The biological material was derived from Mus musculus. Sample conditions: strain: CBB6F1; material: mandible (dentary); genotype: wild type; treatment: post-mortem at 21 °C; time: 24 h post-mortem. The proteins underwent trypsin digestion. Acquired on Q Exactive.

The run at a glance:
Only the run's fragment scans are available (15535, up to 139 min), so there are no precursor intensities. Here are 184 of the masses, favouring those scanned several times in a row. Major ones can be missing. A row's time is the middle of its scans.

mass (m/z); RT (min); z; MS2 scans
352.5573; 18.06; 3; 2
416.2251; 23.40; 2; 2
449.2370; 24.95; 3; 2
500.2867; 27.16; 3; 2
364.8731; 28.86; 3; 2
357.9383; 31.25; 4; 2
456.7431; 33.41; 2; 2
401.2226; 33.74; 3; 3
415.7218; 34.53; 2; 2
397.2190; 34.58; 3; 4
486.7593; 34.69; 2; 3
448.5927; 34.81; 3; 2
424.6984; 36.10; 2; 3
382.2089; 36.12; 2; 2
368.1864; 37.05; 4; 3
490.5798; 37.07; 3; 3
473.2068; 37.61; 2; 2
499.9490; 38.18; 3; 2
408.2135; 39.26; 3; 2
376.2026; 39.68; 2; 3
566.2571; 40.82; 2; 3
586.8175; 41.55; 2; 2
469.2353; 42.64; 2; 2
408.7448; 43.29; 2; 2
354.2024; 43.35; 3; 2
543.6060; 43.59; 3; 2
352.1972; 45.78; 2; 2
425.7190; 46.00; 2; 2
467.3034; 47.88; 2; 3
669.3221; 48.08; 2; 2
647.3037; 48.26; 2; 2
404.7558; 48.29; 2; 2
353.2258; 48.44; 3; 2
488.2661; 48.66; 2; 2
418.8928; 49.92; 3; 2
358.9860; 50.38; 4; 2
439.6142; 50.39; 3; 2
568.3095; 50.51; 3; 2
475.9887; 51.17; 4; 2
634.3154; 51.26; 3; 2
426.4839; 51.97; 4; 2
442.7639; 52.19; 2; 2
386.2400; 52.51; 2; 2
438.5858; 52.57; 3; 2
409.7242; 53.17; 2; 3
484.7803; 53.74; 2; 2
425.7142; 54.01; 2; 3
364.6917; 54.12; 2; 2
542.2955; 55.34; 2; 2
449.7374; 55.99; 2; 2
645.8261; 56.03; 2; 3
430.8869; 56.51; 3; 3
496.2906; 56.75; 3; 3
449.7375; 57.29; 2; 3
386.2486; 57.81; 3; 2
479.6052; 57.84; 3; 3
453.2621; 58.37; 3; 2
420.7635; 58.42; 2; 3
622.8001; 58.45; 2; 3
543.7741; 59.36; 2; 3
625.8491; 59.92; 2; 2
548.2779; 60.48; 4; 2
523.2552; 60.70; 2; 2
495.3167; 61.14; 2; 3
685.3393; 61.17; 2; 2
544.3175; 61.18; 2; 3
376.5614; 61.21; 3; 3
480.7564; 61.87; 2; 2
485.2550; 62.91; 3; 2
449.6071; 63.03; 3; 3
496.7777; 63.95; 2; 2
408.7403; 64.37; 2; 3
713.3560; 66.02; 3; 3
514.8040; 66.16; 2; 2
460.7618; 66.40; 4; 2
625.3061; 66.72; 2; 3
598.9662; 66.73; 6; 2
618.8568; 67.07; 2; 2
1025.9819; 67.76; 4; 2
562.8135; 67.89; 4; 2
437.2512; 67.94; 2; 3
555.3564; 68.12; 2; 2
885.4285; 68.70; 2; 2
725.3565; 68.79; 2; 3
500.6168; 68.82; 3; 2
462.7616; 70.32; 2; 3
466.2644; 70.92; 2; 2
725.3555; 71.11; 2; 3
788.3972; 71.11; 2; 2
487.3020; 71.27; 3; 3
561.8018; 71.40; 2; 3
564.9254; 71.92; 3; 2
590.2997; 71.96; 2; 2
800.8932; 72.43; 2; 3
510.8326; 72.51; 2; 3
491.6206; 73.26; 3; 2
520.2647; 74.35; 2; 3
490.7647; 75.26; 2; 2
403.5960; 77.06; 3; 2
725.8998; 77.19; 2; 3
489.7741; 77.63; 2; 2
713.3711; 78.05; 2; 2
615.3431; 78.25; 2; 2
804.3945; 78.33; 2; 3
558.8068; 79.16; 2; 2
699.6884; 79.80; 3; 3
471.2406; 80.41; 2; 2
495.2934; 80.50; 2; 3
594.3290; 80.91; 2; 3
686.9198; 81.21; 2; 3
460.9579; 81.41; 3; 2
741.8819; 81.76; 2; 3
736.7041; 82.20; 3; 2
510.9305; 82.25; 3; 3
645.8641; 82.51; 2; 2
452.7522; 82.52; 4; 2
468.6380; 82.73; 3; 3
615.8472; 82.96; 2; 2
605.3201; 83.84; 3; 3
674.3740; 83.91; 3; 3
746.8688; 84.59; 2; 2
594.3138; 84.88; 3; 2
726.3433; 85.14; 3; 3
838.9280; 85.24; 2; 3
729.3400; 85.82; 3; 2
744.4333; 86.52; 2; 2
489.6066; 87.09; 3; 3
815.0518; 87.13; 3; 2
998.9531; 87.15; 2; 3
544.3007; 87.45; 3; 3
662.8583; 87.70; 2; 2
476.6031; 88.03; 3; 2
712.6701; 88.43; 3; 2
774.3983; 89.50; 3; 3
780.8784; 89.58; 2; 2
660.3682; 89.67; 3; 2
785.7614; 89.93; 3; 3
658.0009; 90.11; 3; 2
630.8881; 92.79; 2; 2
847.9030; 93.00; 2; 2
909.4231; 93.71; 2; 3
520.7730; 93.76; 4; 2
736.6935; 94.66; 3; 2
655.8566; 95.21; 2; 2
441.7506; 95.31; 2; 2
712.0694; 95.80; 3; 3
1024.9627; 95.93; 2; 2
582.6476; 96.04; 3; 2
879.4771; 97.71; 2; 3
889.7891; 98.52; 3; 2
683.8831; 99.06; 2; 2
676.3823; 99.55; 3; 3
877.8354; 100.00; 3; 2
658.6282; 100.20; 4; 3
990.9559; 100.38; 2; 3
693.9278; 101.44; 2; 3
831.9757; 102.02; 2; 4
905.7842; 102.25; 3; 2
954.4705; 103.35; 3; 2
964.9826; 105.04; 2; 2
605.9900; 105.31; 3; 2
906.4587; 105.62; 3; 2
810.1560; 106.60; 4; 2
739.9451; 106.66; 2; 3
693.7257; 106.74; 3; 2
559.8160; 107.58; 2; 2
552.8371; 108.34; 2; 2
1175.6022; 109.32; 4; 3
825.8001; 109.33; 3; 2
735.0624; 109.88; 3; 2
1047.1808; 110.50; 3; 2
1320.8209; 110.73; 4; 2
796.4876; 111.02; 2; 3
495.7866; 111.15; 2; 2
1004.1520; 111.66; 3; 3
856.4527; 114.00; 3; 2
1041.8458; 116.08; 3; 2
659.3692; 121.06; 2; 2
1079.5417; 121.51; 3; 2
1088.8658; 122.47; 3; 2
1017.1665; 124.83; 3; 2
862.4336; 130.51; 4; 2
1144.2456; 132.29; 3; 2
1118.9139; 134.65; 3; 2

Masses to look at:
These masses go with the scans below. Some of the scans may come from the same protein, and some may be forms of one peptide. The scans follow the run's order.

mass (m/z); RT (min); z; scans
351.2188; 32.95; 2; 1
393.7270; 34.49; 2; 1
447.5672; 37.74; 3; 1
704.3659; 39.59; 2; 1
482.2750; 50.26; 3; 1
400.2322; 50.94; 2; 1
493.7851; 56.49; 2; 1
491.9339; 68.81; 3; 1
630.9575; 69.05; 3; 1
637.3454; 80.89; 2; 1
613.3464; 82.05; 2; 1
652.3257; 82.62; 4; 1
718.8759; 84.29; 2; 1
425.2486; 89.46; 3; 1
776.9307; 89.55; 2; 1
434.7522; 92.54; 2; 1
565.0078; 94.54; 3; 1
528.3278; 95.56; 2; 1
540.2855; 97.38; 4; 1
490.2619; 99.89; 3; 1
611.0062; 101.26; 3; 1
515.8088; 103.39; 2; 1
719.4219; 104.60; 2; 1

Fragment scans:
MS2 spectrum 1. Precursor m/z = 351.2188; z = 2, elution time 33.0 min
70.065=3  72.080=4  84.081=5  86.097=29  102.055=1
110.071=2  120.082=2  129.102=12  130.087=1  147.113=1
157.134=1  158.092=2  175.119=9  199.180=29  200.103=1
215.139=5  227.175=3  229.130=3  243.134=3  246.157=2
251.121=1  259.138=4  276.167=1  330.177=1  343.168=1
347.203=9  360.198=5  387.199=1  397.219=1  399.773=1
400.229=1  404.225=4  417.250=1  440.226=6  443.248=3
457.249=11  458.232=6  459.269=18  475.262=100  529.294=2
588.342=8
Leading candidate: IITAGAR
Conf.: 80%
Alternatives: IIATGAR (prob. 10%)
The order of two neighbouring residues is in doubt.
From: L-lactate dehydrogenase A chain (Ldha, P06151) (or a close relative), if the peptide is right
Peak assignments under the best match: 86.097 imm L/I, 158.092 y1-NH3, 175.119 y1, 199.180 a2, 200.103 internal AGA, 215.139 internal IT, 227.175 b2, 229.130 y2-NH3, 246.157 y2, 457.249 y5-H2O, 458.232 y5-NH3, 475.262 y5, 588.342 y6

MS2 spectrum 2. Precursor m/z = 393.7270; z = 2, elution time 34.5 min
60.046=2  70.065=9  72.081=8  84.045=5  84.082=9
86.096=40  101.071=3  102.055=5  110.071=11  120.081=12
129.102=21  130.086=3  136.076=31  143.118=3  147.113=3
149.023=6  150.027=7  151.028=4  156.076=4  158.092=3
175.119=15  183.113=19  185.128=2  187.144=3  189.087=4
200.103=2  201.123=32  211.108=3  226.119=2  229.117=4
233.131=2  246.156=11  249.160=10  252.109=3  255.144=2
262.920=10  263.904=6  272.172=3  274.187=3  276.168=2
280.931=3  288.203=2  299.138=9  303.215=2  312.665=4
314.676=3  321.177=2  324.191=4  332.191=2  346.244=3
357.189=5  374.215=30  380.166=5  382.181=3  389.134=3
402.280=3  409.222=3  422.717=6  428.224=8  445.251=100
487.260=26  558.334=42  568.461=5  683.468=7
Leading candidate: DLIAQAR
Conf.: 75%
Alternatives: EVIAQAR (prob. 5%); VEIAQAR (prob. 5%)
More than one peptide fits the precursor and some of the fragments.
Peak assignments under the best match: 84.045 imm Q-NH3, 86.096 imm L/I, 101.071 imm Q, 158.092 y1-NH3, 175.119 y1, 185.128 internal IA, 200.103 internal AQ, 201.123 a2, 211.108 b2-H2O, 229.117 b2, 246.156 y2, 324.191 b3-H2O, 357.189 y3-NH3, 374.215 y3, 428.224 y4-NH3, 445.251 y4, 558.334 y5

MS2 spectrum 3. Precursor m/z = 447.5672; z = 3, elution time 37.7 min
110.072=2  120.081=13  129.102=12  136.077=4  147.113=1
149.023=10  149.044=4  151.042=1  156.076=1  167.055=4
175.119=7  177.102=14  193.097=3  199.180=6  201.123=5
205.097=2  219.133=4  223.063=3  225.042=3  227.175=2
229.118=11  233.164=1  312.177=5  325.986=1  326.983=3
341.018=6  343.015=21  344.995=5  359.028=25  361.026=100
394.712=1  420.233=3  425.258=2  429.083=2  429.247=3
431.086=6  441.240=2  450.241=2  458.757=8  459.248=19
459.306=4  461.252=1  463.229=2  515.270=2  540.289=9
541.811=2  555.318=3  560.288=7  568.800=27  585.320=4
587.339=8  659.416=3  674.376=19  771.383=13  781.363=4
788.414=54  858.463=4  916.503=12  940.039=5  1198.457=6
Leading candidate: GFGYKNSKFHR
Conf.: 99%
Alternatives: none in contention
From: Peptidyl-prolyl cis-trans isomerase B (Ppib, P24369)
Peak assignments: 110.072 imm H, 120.081 imm F, 136.077 imm Y, 175.119 y1, 177.102 a2, 205.097 b2, 312.177 y2, 394.712 y6²⁺, 450.241 y7-NH3²⁺, 458.757 y7²⁺, 459.248 y3, 463.229 internal GYKN, 540.289 y8²⁺, 560.288 y9-NH3²⁺, 568.800 y9²⁺, 587.339 y4, 674.376 y5, 771.383 y6-NH3, 788.414 y6, 916.503 y7

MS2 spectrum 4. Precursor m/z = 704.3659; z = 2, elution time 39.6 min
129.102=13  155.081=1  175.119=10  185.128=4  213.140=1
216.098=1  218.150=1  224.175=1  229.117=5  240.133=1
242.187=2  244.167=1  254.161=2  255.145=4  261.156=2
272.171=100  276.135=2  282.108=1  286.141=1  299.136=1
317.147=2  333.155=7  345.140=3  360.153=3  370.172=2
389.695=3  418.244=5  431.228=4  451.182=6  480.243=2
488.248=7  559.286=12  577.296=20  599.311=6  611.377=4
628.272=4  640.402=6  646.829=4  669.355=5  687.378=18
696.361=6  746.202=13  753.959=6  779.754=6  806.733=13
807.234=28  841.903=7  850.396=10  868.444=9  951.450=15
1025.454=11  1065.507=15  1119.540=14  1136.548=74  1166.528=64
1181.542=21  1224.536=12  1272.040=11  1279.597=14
Leading candidate: KISQTAQTYDPR
Conf.: 90%
Alternatives: none in contention
From: Ryanodine receptor 1 (Ryr1, E9PZQ0)
Peak assignments: 175.119 y1, 216.098 internal SQ, 224.175 b2-H2O, 242.187 b2, 254.161 y2-H2O, 255.145 y2-NH3, 272.171 y2, 370.172 y3-NH3, 850.396 y7, 951.450 y8, 1119.540 b10-NH3, 1136.548 b10, 1166.528 y10

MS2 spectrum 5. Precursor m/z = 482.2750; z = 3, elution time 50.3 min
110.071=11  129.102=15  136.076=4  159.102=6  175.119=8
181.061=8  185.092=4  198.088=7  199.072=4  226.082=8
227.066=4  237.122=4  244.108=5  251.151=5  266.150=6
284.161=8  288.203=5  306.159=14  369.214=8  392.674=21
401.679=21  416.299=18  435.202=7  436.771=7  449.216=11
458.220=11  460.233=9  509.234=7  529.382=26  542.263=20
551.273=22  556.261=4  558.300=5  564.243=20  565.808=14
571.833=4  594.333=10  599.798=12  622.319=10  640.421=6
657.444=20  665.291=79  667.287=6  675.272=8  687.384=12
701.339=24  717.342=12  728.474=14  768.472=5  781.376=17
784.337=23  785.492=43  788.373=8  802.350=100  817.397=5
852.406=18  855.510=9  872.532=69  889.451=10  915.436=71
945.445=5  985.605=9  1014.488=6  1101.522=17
Leading candidate: KESDLSGAQIKLR
Conf.: 99%
Alternatives: none in contention
From: Lamin-B1 (Lmnb1, P14733)
Peak assignments: 175.119 y1, 288.203 y2, 416.299 y3, 436.771 y8²⁺, 529.382 y4, 556.261 b5-NH3, 594.333 y11²⁺, 640.421 y5-NH3, 657.444 y5, 717.342 b7, 728.474 y6, 768.472 y7-NH3, 785.492 y7, 788.373 b8, 855.510 y8-NH3, 872.532 y8, 985.605 y9
Apparently also in the isolation window: QDPSVLHTEEMR [z=3] - 306.159 y2, 435.202 y3, 564.243 y4, 665.291 y5, 802.350 y6, 915.436 y7

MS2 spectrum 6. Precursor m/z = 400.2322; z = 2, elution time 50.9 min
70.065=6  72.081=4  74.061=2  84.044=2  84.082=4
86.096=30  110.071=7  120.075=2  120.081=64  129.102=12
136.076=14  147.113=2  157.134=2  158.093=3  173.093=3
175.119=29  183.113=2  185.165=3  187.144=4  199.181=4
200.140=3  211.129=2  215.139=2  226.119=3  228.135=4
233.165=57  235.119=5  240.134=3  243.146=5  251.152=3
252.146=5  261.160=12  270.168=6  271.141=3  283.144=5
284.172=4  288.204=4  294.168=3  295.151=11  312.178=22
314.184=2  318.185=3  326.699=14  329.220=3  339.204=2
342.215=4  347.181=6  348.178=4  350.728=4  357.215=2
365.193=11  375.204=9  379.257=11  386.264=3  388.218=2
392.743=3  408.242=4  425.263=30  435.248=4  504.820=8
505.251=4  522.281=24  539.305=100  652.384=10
Leading candidate: FLLGGRH
Conf.: 30%
Alternatives: another sequence or form (prob. 70%)
From: Ryanodine receptor 1 (Ryr1, E9PZQ0) (or a close relative), if the peptide is right
Peak assignments: 86.096 imm L/I, 110.071 imm H, 120.081 imm F, 228.135 internal LGG, 233.165 a2, 261.160 b2, 294.168 y2-H2O, 295.151 y2-NH3, 312.178 y2, 314.184 b6-NH3²⁺, 318.185 y6-NH3²⁺, 326.699 y6²⁺, 522.281 y5-NH3, 539.305 y5, 652.384 y6

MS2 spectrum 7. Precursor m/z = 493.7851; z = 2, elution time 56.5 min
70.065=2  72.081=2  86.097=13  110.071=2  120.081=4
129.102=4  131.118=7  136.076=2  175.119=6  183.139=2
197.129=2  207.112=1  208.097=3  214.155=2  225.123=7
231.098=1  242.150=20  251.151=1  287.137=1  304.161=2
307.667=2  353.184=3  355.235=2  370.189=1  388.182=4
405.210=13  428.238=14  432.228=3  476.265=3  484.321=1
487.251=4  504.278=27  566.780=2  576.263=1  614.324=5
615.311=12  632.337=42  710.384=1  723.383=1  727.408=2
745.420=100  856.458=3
Leading candidate: LQLQVTER
Conf.: 99%
Alternatives: none in contention
From: Lamin-B1 (Lmnb1, P14733)
Peak assignments: 72.081 imm V, 86.097 imm L/I, 175.119 y1, 214.155 a2, 225.123 b2-NH3, 231.098 internal TE, 242.150 b2, 287.137 y2-NH3, 304.161 y2, 307.667 y5-H2O²⁺, 355.235 b3, 388.182 y3-NH3, 405.210 y3, 428.238 y7-H2O²⁺, 487.251 y4-NH3, 504.278 y4, 614.324 y5-H2O, 615.311 y5-NH3, 632.337 y5, 727.408 y6-H2O, 745.420 y6, 856.458 y7-NH3

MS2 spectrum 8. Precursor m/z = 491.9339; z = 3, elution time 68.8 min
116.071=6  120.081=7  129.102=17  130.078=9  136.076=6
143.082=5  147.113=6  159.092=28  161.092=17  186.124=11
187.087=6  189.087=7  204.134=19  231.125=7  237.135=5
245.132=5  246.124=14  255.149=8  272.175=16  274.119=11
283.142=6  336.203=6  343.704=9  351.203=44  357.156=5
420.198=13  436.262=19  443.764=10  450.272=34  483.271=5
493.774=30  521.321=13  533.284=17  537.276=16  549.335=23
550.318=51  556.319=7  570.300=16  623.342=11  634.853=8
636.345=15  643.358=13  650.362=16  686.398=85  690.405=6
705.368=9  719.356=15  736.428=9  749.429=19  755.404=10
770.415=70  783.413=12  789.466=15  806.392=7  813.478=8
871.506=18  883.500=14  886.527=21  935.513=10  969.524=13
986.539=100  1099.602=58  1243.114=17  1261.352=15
Leading candidate: TSWLDGKHVVFGK
Conf.: 99%
Alternatives: none in contention
From: Peptidyl-prolyl cis-trans isomerase B (Ppib, P24369)
Peak assignments: 120.081 imm F, 129.102 y1-H2O, 147.113 y1, 159.092 imm W, 161.092 a2, 186.124 y2-H2O, 189.087 b2, 204.134 y2, 237.135 internal HV, 246.124 internal SW-CO, 274.119 internal SW, 336.203 internal HVV, 343.704 y6²⁺, 351.203 y3, 357.156 b3-H2O, 436.262 y8²⁺, 450.272 y4, 483.271 internal HVVF, 493.774 y9²⁺, 549.335 y5, 550.318 y10²⁺, 643.358 y11²⁺, 686.398 y6, 969.524 y9-NH3, 986.539 y9

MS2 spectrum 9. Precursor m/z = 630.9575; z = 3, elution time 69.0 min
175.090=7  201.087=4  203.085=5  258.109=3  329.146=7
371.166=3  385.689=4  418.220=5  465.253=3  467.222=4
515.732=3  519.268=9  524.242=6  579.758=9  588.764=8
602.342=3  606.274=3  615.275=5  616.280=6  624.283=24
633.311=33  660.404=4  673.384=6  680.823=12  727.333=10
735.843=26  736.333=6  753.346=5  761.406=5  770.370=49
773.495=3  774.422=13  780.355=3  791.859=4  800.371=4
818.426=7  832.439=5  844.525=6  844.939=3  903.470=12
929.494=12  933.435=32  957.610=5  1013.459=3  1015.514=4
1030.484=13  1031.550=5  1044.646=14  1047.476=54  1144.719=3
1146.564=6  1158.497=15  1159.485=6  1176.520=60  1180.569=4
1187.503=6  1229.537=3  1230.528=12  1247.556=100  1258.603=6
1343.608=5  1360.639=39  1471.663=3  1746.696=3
Leading candidate: AMAEQLAENYHNTWGR
Conf.: 99%
Alternatives: none in contention
From: Ryanodine receptor 1 (Ryr1, E9PZQ0)
Peak assignments: 175.090 a2, 201.087 internal AE, 203.085 b2, 258.109 internal EQ, 329.146 internal AEQ, 385.689 y6²⁺, 418.220 y3, 467.222 y7²⁺, 515.732 y8-NH3²⁺, 519.268 y4, 524.242 y8²⁺, 579.758 y9-H2O²⁺, 588.764 y9²⁺, 615.275 y10-H2O²⁺, 616.280 y5-NH3, 624.283 y10²⁺, 633.311 y5, 680.823 y11²⁺, 735.843 y12-H2O²⁺, 736.333 y12-NH3²⁺, 753.346 y6-NH3, 770.370 y6, 800.371 y13-H2O²⁺, 933.435 y7, 1047.476 y8, 1159.485 y9-NH3, 1176.520 y9, 1229.537 y10-H2O, 1230.528 y10-NH3, 1247.556 y10, 1343.608 y11-NH3, 1360.639 y11, 1471.663 y12-NH3

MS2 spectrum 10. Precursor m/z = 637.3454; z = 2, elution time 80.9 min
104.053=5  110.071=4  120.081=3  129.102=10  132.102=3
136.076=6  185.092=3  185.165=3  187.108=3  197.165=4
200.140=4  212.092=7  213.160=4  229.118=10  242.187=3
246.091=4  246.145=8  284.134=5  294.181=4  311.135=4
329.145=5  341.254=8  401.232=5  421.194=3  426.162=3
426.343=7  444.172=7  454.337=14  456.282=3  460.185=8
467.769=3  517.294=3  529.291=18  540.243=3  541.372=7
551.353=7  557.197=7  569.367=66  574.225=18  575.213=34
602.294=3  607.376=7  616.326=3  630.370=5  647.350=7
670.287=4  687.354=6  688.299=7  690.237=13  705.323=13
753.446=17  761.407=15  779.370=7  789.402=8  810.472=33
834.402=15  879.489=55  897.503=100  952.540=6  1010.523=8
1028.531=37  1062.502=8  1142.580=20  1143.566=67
Leading candidate: KIVLDPSGSMNI
Conf.: 99%
Alternatives: none in contention
From: Complement factor B (Cfb, P04186)
Peak assignments: 104.053 imm M, 132.102 y1, 185.092 internal PS, 185.165 internal IV-CO, 213.160 internal IV, 229.118 y2-NH3, 242.187 b2, 246.091 internal MN, 246.145 y2, 329.145 internal PSGS, 341.254 b3, 426.343 a4, 454.337 b4, 460.185 internal PSGSM, 541.372 a5, 551.353 b5-H2O, 569.367 b5, 574.225 internal PSGSMN, 688.299 y7-NH3, 705.323 y7, 753.446 b7, 810.472 b8, 879.489 b9-H2O, 897.503 b9, 1010.523 b10-H2O, 1028.531 b10, 1142.580 b11

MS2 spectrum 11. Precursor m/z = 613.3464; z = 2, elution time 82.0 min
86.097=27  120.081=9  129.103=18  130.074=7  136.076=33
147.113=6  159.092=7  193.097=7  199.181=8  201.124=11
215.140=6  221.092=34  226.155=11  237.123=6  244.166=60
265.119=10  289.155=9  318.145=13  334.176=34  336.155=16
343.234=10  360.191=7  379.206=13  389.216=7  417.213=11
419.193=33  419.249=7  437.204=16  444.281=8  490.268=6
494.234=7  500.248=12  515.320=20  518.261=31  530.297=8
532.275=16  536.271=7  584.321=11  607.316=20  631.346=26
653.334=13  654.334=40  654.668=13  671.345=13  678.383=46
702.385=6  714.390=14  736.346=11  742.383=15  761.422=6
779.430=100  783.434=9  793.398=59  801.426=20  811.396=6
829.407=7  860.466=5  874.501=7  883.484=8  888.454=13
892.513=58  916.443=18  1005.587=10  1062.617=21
Leading candidate: YGLLTYATVPK
Conf.: 99%
Alternatives: none in contention
From: Complement factor B (Cfb, P04186)
Peak assignments: 86.097 imm L/I, 129.103 y1-H2O, 136.076 imm Y, 147.113 y1, 193.097 a2, 201.124 internal TV, 215.140 internal LT, 221.092 b2, 226.155 y2-H2O, 237.123 internal TY-CO, 244.166 y2, 265.119 internal TY, 318.145 internal TYA-H2O, 334.176 b3, 336.155 internal TYA, 343.234 y3, 437.204 internal TYAT, 444.281 y4, 515.320 y5, 530.297 b5-H2O, 678.383 y6, 761.422 y7-H2O, 779.430 y7, 874.501 y8-H2O, 892.513 y8, 1062.617 y10

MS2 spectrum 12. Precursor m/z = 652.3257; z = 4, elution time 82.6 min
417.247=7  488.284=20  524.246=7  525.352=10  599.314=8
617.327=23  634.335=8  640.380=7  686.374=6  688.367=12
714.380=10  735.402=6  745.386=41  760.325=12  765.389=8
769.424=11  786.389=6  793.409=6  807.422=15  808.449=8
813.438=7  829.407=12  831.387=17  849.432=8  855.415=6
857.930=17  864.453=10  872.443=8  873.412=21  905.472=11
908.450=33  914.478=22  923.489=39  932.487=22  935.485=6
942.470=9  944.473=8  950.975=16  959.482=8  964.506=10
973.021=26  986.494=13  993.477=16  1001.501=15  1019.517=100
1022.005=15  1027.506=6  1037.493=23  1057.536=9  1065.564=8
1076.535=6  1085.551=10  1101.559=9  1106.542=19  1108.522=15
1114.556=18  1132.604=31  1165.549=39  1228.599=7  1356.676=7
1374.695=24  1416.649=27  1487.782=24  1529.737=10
Leading candidate: SSDADWVTEKLNQISYEDHKLK
Conf.: 99%
Alternatives: none in contention
From: Complement factor B (Cfb, P04186)
Peak assignments: 525.352 y4, 640.380 y5, 735.402 y12-H2O²⁺, 769.424 y6, 808.449 y13²⁺, 864.453 y14-NH3²⁺, 914.478 y7-H2O, 923.489 y15²⁺, 932.487 y7, 964.506 y16-NH3²⁺, 973.021 y16²⁺, 1001.501 y8-H2O, 1019.517 y8, 1132.604 y9, 1165.549 b20-NH3²⁺, 1356.676 y11-H2O, 1374.695 y11, 1487.782 y12

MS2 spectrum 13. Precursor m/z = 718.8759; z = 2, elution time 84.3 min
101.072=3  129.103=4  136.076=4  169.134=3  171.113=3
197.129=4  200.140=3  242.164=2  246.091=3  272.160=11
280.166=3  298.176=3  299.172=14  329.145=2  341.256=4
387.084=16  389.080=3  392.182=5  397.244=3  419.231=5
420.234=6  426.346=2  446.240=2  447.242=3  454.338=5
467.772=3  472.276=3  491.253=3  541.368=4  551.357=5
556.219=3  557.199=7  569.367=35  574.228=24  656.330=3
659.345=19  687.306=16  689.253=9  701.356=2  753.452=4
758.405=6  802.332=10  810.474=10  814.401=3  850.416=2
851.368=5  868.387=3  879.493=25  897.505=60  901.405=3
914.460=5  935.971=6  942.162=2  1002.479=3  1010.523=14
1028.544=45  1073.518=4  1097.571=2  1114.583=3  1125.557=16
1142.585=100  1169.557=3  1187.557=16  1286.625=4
Relative to scan 10, the neutral mass is about 163.06 Da heavier. Recurring here: scan 10's b3, b4, b5, b7, b8, b9, b10 and b11. Shifted by that mass: that scan's y7 to 868.387 (y8 here).
Leading candidate: KIVLDPSGSMNIY
Conf.: 99%
Alternatives: none in contention
From: Complement factor B (Cfb, P04186)
Peak assignments: 136.076 imm Y, 246.091 internal MN, 329.145 internal PSGS, 341.256 b3, 392.182 y3-NH3, 426.346 a4, 454.338 b4, 541.368 a5, 551.357 b5-H2O, 569.367 b5, 574.228 internal PSGSMN, 753.452 b7, 810.474 b8, 851.368 y8-NH3, 868.387 y8, 879.493 b9-H2O, 897.505 b9, 1028.544 b10, 1125.557 b11-NH3, 1142.585 b11

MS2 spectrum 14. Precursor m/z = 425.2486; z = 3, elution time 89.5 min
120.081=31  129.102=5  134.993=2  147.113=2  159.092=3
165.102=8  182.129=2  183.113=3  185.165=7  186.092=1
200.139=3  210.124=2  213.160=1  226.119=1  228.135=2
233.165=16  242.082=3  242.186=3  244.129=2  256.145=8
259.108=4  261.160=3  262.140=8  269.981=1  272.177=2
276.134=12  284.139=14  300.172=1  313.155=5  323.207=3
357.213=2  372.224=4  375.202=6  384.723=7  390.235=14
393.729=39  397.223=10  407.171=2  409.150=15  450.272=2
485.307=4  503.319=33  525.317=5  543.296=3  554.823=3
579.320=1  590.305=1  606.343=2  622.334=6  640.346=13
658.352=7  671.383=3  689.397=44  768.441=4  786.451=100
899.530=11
Leading candidate: FQVLPWLKDK
Conf.: 99%
Alternatives: none in contention
From: Complement factor B (Cfb, P04186)
Peak assignments: 120.081 imm F, 129.102 y1-H2O, 147.113 y1, 159.092 imm W, 185.165 internal VL-CO, 200.139 internal QV-CO, 213.160 internal VL, 228.135 internal QV, 242.186 internal LK, 244.129 y2-H2O, 256.145 internal PW-CO, 259.108 b2-NH3, 262.140 y2, 272.177 internal WL-CO, 276.134 b2, 284.139 internal PW, 300.172 internal WL, 357.213 internal LKD, 372.224 y3-H2O, 375.202 b3, 384.723 y6-H2O²⁺, 390.235 y3, 393.729 y6²⁺, 397.223 internal LPW, 450.272 y7²⁺, 485.307 y4-H2O, 503.319 y4, 525.317 internal PWLK, 543.296 internal WLKD, 640.346 internal PWLKD, 671.383 y5-H2O, 689.397 y5, 768.441 y6-H2O, 786.451 y6, 899.530 y7

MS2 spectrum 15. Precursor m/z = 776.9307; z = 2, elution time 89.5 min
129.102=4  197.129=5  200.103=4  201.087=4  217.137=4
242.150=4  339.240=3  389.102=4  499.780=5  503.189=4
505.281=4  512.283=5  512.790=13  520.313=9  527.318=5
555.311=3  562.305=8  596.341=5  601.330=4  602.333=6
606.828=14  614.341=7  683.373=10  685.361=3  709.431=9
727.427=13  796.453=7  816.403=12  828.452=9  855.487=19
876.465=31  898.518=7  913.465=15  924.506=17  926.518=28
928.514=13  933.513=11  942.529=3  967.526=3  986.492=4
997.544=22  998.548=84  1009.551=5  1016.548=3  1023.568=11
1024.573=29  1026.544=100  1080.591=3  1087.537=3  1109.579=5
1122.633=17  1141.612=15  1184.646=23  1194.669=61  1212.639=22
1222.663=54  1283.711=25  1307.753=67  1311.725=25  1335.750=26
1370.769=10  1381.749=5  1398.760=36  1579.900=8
Leading candidate: IGGATERMPIPVIQA
Conf.: 95%
Alternatives: none in contention
From: Fumarate hydratase, mitochondrial (Fh, P97807)
Peak assignments: 200.103 y2-H2O, 201.087 y2-NH3, 527.318 y5, 562.305 b11²⁺, 683.373 y13-NH3²⁺, 685.361 b7, 816.403 b8, 913.465 b9, 998.548 a10, 1026.544 b10, 1194.669 a12, 1222.663 b12, 1307.753 a13, 1335.750 b13

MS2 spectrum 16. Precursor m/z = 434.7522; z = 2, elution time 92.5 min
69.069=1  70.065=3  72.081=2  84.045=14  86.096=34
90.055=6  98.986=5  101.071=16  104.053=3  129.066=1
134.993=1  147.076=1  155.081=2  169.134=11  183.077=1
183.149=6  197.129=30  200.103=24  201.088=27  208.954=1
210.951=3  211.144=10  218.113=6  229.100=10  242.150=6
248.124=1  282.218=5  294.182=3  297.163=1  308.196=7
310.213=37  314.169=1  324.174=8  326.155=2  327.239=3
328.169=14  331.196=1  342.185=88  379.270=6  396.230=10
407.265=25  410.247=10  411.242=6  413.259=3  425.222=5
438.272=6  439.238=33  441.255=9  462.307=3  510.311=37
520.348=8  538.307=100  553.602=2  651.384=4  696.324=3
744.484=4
Against scan 15, this peptide measures about 684.36 Da lighter. Moved by the same mass: scan 15's b9 to 229.100 (b2 here), b10 to 342.185 (b3 here), b12 to 538.307 (b5 here), b13 to 651.384 (b6 here).
Leading candidate: MPIPVIQA
Conf.: 99%
Alternatives: none in contention
From: Fumarate hydratase, mitochondrial (Fh, P97807)
Peak assignments: 70.065 imm P, 72.081 imm V, 84.045 imm Q-NH3, 86.096 imm L/I, 90.055 y1, 101.071 imm Q, 104.053 imm M, 169.134 internal PV-CO, 183.149 internal PI-CO, 197.129 internal PV, 200.103 y2-H2O, 201.088 y2-NH3, 211.144 internal PI, 218.113 y2, 229.100 b2, 242.150 internal IQ, 308.196 internal PIP, 310.213 internal IPV, 314.169 y3-NH3, 324.174 b3-H2O, 331.196 y3, 342.185 b3, 407.265 internal PIPV, 411.242 a4, 438.272 internal PVIQ, 439.238 b4, 510.311 a5, 520.348 internal PIPVI, 538.307 b5, 651.384 b6

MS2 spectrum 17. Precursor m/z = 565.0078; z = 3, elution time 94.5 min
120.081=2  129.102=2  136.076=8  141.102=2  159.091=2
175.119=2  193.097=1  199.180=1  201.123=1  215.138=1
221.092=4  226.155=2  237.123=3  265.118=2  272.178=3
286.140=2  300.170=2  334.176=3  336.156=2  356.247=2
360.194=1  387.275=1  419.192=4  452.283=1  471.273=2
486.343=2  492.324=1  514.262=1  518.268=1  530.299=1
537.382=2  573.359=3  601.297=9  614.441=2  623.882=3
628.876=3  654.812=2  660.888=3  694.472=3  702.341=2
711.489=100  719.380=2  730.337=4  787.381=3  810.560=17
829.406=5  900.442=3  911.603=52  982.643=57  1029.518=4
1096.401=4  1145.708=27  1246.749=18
Against scan 11, the neutral mass is about 467.32 Da heavier. Shared peaks include that scan's b2 and b3. Moved by the same mass: scan 11's y1 to 614.441 (y5 here), y2 to 711.489 (y6 here), y3 to 810.560 (y7 here), y4 to 911.603 (y8 here), y5 to 982.643 (y9 here).
Leading candidate: YGLLTYATVPKVLVR
Conf.: 99%
Alternatives: none in contention
From: Complement factor B (Cfb, P04186)
Peak assignments: 136.076 imm Y, 175.119 y1, 193.097 a2, 201.123 internal TV, 215.138 internal LT, 221.092 b2, 226.155 internal PK, 237.123 internal TY-CO, 265.118 internal TY, 334.176 b3, 336.156 internal TYA, 356.247 y6²⁺, 387.275 y3, 486.343 y4, 530.299 b5-H2O, 573.359 y10²⁺, 614.441 y5, 623.882 y11²⁺, 694.472 y6-NH3, 711.489 y6, 810.560 y7, 911.603 y8, 982.643 y9, 1145.708 y10, 1246.749 y11

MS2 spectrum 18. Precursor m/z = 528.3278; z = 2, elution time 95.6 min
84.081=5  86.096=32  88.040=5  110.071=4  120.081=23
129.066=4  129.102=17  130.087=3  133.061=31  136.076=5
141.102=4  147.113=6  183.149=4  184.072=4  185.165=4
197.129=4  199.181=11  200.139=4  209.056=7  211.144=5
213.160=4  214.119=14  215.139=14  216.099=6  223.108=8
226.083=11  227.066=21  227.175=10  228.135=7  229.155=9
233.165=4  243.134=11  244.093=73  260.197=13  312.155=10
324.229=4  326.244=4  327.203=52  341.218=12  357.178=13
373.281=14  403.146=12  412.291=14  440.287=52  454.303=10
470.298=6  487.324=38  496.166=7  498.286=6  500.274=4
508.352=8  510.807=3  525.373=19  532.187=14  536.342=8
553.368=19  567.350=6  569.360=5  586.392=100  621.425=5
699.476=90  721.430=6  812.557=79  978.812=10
Leading candidate: DQLIVNLLK
Conf.: 99%
Alternatives: none in contention
From: L-lactate dehydrogenase A chain (Ldha, P06151)
Peak assignments: 84.081 imm K-NH3, 86.096 imm L/I, 88.040 a1, 129.102 y1-H2O, 130.087 y1-NH3, 147.113 y1, 185.165 internal IV-CO, 199.181 internal LI-CO, 200.139 internal NL-CO, 213.160 internal IV, 214.119 internal VN, 216.099 a2, 226.083 b2-H2O, 227.066 b2-NH3, 227.175 internal LI, 228.135 internal NL, 244.093 b2, 260.197 y2, 326.244 internal LIV, 327.203 internal IVN, 341.218 internal NLL, 357.178 b3, 373.281 y3, 440.287 internal LIVN, 454.303 internal QLIV, 470.298 y4-NH3, 487.324 y4, 569.360 y5-NH3, 586.392 y5, 699.476 y6, 812.557 y7

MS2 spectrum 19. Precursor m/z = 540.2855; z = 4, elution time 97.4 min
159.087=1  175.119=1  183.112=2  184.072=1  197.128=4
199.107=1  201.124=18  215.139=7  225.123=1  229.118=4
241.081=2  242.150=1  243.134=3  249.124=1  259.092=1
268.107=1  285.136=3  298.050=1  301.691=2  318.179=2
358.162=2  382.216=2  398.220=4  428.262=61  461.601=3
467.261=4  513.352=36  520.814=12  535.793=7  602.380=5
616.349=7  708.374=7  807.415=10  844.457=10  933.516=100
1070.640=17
Leading candidate: DLEIEEVLFHPKYNINGK
Conf.: 90%
Alternatives: none in contention
From: Complement factor B (Cfb, P04186)
Peak assignments: 201.124 a2, 215.139 internal LE-CO, 225.123 internal LE-H2O, 229.118 b2, 241.081 internal EE-H2O, 243.134 internal LE, 259.092 internal EE, 285.136 internal FH, 318.179 y3, 358.162 b3, 398.220 internal LFH, 467.261 y8²⁺, 535.793 y9²⁺, 616.349 internal PKYNI, 708.374 y6, 807.415 b13²⁺, 844.457 y14²⁺, 933.516 y8

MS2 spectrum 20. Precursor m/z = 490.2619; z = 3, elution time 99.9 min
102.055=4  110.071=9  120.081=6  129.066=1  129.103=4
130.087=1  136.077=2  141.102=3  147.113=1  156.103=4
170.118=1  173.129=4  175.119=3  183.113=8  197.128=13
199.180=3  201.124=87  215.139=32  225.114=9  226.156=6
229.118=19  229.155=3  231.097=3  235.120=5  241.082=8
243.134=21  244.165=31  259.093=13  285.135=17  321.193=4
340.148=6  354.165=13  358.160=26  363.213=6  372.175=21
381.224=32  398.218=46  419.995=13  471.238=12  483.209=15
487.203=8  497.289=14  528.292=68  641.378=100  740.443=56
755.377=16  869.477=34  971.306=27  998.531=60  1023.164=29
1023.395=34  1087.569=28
Relative to scan 19, the neutral mass is about 689.35 Da lighter. Recurring here: scan 19's b2 and b3. Shifted by that mass: scan 19's y8 to 244.165 (y2 here).
Leading candidate: DLEIEEVLFHPK
Conf.: 99%
Alternatives: none in contention
From: Complement factor B (Cfb, P04186)
Peak assignments: 102.055 imm E, 110.071 imm H, 120.081 imm F, 129.103 y1-H2O, 130.087 y1-NH3, 147.113 y1, 201.124 a2, 215.139 internal LE-CO, 226.156 y2-H2O, 229.118 b2, 231.097 internal EE-CO, 235.120 internal HP, 241.082 internal EE-H2O, 243.134 internal LE, 244.165 y2, 259.093 internal EE, 285.135 internal FH, 321.193 y5²⁺, 340.148 b3-H2O, 354.165 internal EIE-H2O, 358.160 b3, 363.213 y3-H2O, 372.175 internal EIE, 381.224 y3, 398.218 internal LFH, 497.289 internal VLFH, 528.292 y4, 641.378 y5, 740.443 y6, 998.531 y8

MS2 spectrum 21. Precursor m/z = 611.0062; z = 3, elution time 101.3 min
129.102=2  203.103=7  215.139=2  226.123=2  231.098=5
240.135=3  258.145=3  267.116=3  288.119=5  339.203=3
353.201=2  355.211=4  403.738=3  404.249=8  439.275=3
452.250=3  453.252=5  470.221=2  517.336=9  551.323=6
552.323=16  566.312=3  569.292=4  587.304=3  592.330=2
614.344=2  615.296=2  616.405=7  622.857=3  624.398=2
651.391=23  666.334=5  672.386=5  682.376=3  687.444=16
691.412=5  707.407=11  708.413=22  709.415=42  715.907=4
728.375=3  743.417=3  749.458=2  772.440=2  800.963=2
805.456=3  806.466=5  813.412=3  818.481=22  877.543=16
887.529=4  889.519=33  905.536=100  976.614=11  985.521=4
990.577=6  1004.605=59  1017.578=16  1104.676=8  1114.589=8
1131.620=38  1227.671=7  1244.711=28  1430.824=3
Leading candidate: TEGLSVLNQAMAVIKEK
Conf.: 99%
Alternatives: none in contention
From: Eukaryotic translation initiation factor 2 subunit 1 (Eif2s1, Q6ZWX6)
Peak assignments: 129.102 y1-H2O, 203.103 a2, 231.098 b2, 258.145 y2-H2O, 288.119 b3, 404.249 y3, 470.221 b5-H2O, 517.336 y4, 566.312 y10²⁺, 569.292 b6-H2O, 587.304 b6, 614.344 y11-NH3²⁺, 616.405 y5, 622.857 y11²⁺, 672.386 y12²⁺, 682.376 b7-H2O, 687.444 y6, 715.907 y13²⁺, 772.440 y14²⁺, 800.963 y15²⁺, 818.481 y7, 889.519 y8, 1017.578 y9, 1114.589 y10-NH3, 1131.620 y10, 1227.671 y11-NH3, 1244.711 y11, 1430.824 y13

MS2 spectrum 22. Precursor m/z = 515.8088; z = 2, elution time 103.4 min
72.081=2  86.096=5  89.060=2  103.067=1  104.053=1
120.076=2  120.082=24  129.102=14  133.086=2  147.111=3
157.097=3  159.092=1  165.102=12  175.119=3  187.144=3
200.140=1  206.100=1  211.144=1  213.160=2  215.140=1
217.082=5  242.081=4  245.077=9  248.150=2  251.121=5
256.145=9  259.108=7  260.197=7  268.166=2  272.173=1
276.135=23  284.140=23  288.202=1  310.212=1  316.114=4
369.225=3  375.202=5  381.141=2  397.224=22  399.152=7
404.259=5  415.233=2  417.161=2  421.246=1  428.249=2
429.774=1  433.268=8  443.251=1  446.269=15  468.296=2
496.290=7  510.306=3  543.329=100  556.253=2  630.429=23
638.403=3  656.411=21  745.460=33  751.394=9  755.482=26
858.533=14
Against scan 14, the neutral mass is about 243.12 Da lighter. Recurring here: that scan's b2, b3 and y1. Moved by the same mass: that scan's y4 to 260.197 (y2 here), y6 to 543.329 (y4 here), y7 to 656.411 (y5 here).
Leading candidate: FQVLPWLK
Conf.: 99%
Alternatives: none in contention
From: Complement factor B (Cfb, P04186)
Peak assignments: 72.081 imm V, 86.096 imm L/I, 120.082 imm F, 129.102 y1-H2O, 147.111 y1, 159.092 imm W, 211.144 internal LP, 213.160 internal VL, 256.145 internal PW-CO, 259.108 b2-NH3, 260.197 y2, 276.135 b2, 284.140 internal PW, 310.212 internal VLP, 375.202 b3, 397.224 internal LPW, 496.290 internal VLPW, 510.306 internal LPWL, 543.329 y4, 656.411 y5, 755.482 y6

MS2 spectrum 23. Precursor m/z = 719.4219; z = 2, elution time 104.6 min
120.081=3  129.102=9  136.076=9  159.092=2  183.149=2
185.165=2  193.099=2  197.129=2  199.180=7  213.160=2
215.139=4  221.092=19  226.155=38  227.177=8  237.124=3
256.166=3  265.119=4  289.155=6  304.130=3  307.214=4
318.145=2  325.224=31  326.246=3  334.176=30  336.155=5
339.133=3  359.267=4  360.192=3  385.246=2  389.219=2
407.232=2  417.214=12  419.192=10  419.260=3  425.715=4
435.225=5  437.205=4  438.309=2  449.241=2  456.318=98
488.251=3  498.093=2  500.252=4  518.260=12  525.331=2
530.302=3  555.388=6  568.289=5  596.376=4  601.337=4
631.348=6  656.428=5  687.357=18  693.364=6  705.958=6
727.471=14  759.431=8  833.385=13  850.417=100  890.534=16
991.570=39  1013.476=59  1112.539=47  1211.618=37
Relative to scan 11, the neutral mass is about 212.15 Da heavier. The peaks in common include scan 11's b2 and b3. Shifted by that mass: that scan's y1 to 359.267 (y3 here), y2 to 456.318 (y4 here), y3 to 555.388 (y5 here), y4 to 656.428 (y6 here), y5 to 727.471 (y7 here).
Leading candidate: YGLLTYATVPKVL
Conf.: 99%
Alternatives: none in contention
From: Complement factor B (Cfb, P04186)
Peak assignments: 136.076 imm Y, 193.099 a2, 213.160 y2-H2O, 221.092 b2, 318.145 internal TYA-H2O, 325.224 internal VPK, 334.176 b3, 336.155 internal TYA, 359.267 y3, 385.246 internal GLLT, 435.225 internal YATV, 437.205 internal TYAT, 438.309 y4-H2O, 449.241 internal LTYA, 456.318 y4, 530.302 b5-H2O, 555.388 y5, 656.428 y6, 693.364 b6-H2O, 727.471 y7, 890.534 y8

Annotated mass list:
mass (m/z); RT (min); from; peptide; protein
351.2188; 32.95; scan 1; IITAGAR (uncertain); Ldha (or a close relative), if the peptide is right
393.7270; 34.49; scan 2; DLIAQAR (uncertain); -
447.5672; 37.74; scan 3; GFGYKNSKFHR; Ppib
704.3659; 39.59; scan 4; KISQTAQTYDPR; Ryr1
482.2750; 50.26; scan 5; KESDLSGAQIKLR; Lmnb1
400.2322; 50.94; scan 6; FLLGGRH (only a guess); Ryr1 (or a close relative), if the peptide is right
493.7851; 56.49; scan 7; LQLQVTER; Lmnb1
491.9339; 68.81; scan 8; TSWLDGKHVVFGK; Ppib
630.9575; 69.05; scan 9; AMAEQLAENYHNTWGR; Ryr1
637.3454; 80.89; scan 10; KIVLDPSGSMNI; Cfb
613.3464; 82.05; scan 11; YGLLTYATVPK; Cfb
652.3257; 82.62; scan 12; SSDADWVTEKLNQISYEDHKLK; Cfb
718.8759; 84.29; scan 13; KIVLDPSGSMNIY; Cfb
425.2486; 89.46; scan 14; FQVLPWLKDK; Cfb
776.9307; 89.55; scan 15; IGGATERMPIPVIQA; Fh
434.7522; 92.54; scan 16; MPIPVIQA; Fh
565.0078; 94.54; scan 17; YGLLTYATVPKVLVR; Cfb
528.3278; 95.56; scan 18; DQLIVNLLK; Ldha
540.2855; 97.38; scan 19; DLEIEEVLFHPKYNINGK; Cfb
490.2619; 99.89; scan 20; DLEIEEVLFHPK; Cfb
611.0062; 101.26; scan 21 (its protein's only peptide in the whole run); TEGLSVLNQAMAVIKEK; Eif2s1 (rests on one peptide)
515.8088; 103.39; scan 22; FQVLPWLK; Cfb
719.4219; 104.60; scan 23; YGLLTYATVPKVL; Cfb

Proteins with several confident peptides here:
- Scans 3 and 8: 2 peptides of Peptidyl-prolyl cis-trans isomerase B (Ppib, P24369). These scans cover residues 85-95 and 159-171 of its 216 residues.
- Scans 4 and 9: 2 peptides of Ryanodine receptor 1 (Ryr1, E9PZQ0). These scans cover residues 2842-2853 and 2874-2889 of its 5035 residues. Scan 6 may belong here too.
- Scans 5 and 7: 2 peptides of Lamin-B1 (Lmnb1, P14733). These scans cover residues 61-68 and 125-137 of its 588 residues.
- Scans 10, 11, 12, 13, 14, 17, 19, 20, 22 and 23: 10 peptides of Complement factor B (Cfb, P04186). These scans cover residues 257-269, 306-320, 326-347, 544-561 and 743-752 of its 761 residues.
- Scans 15 and 16: 2 peptides of Fumarate hydratase, mitochondrial (Fh, P97807). These scans cover residues 78-92 of its 507 residues.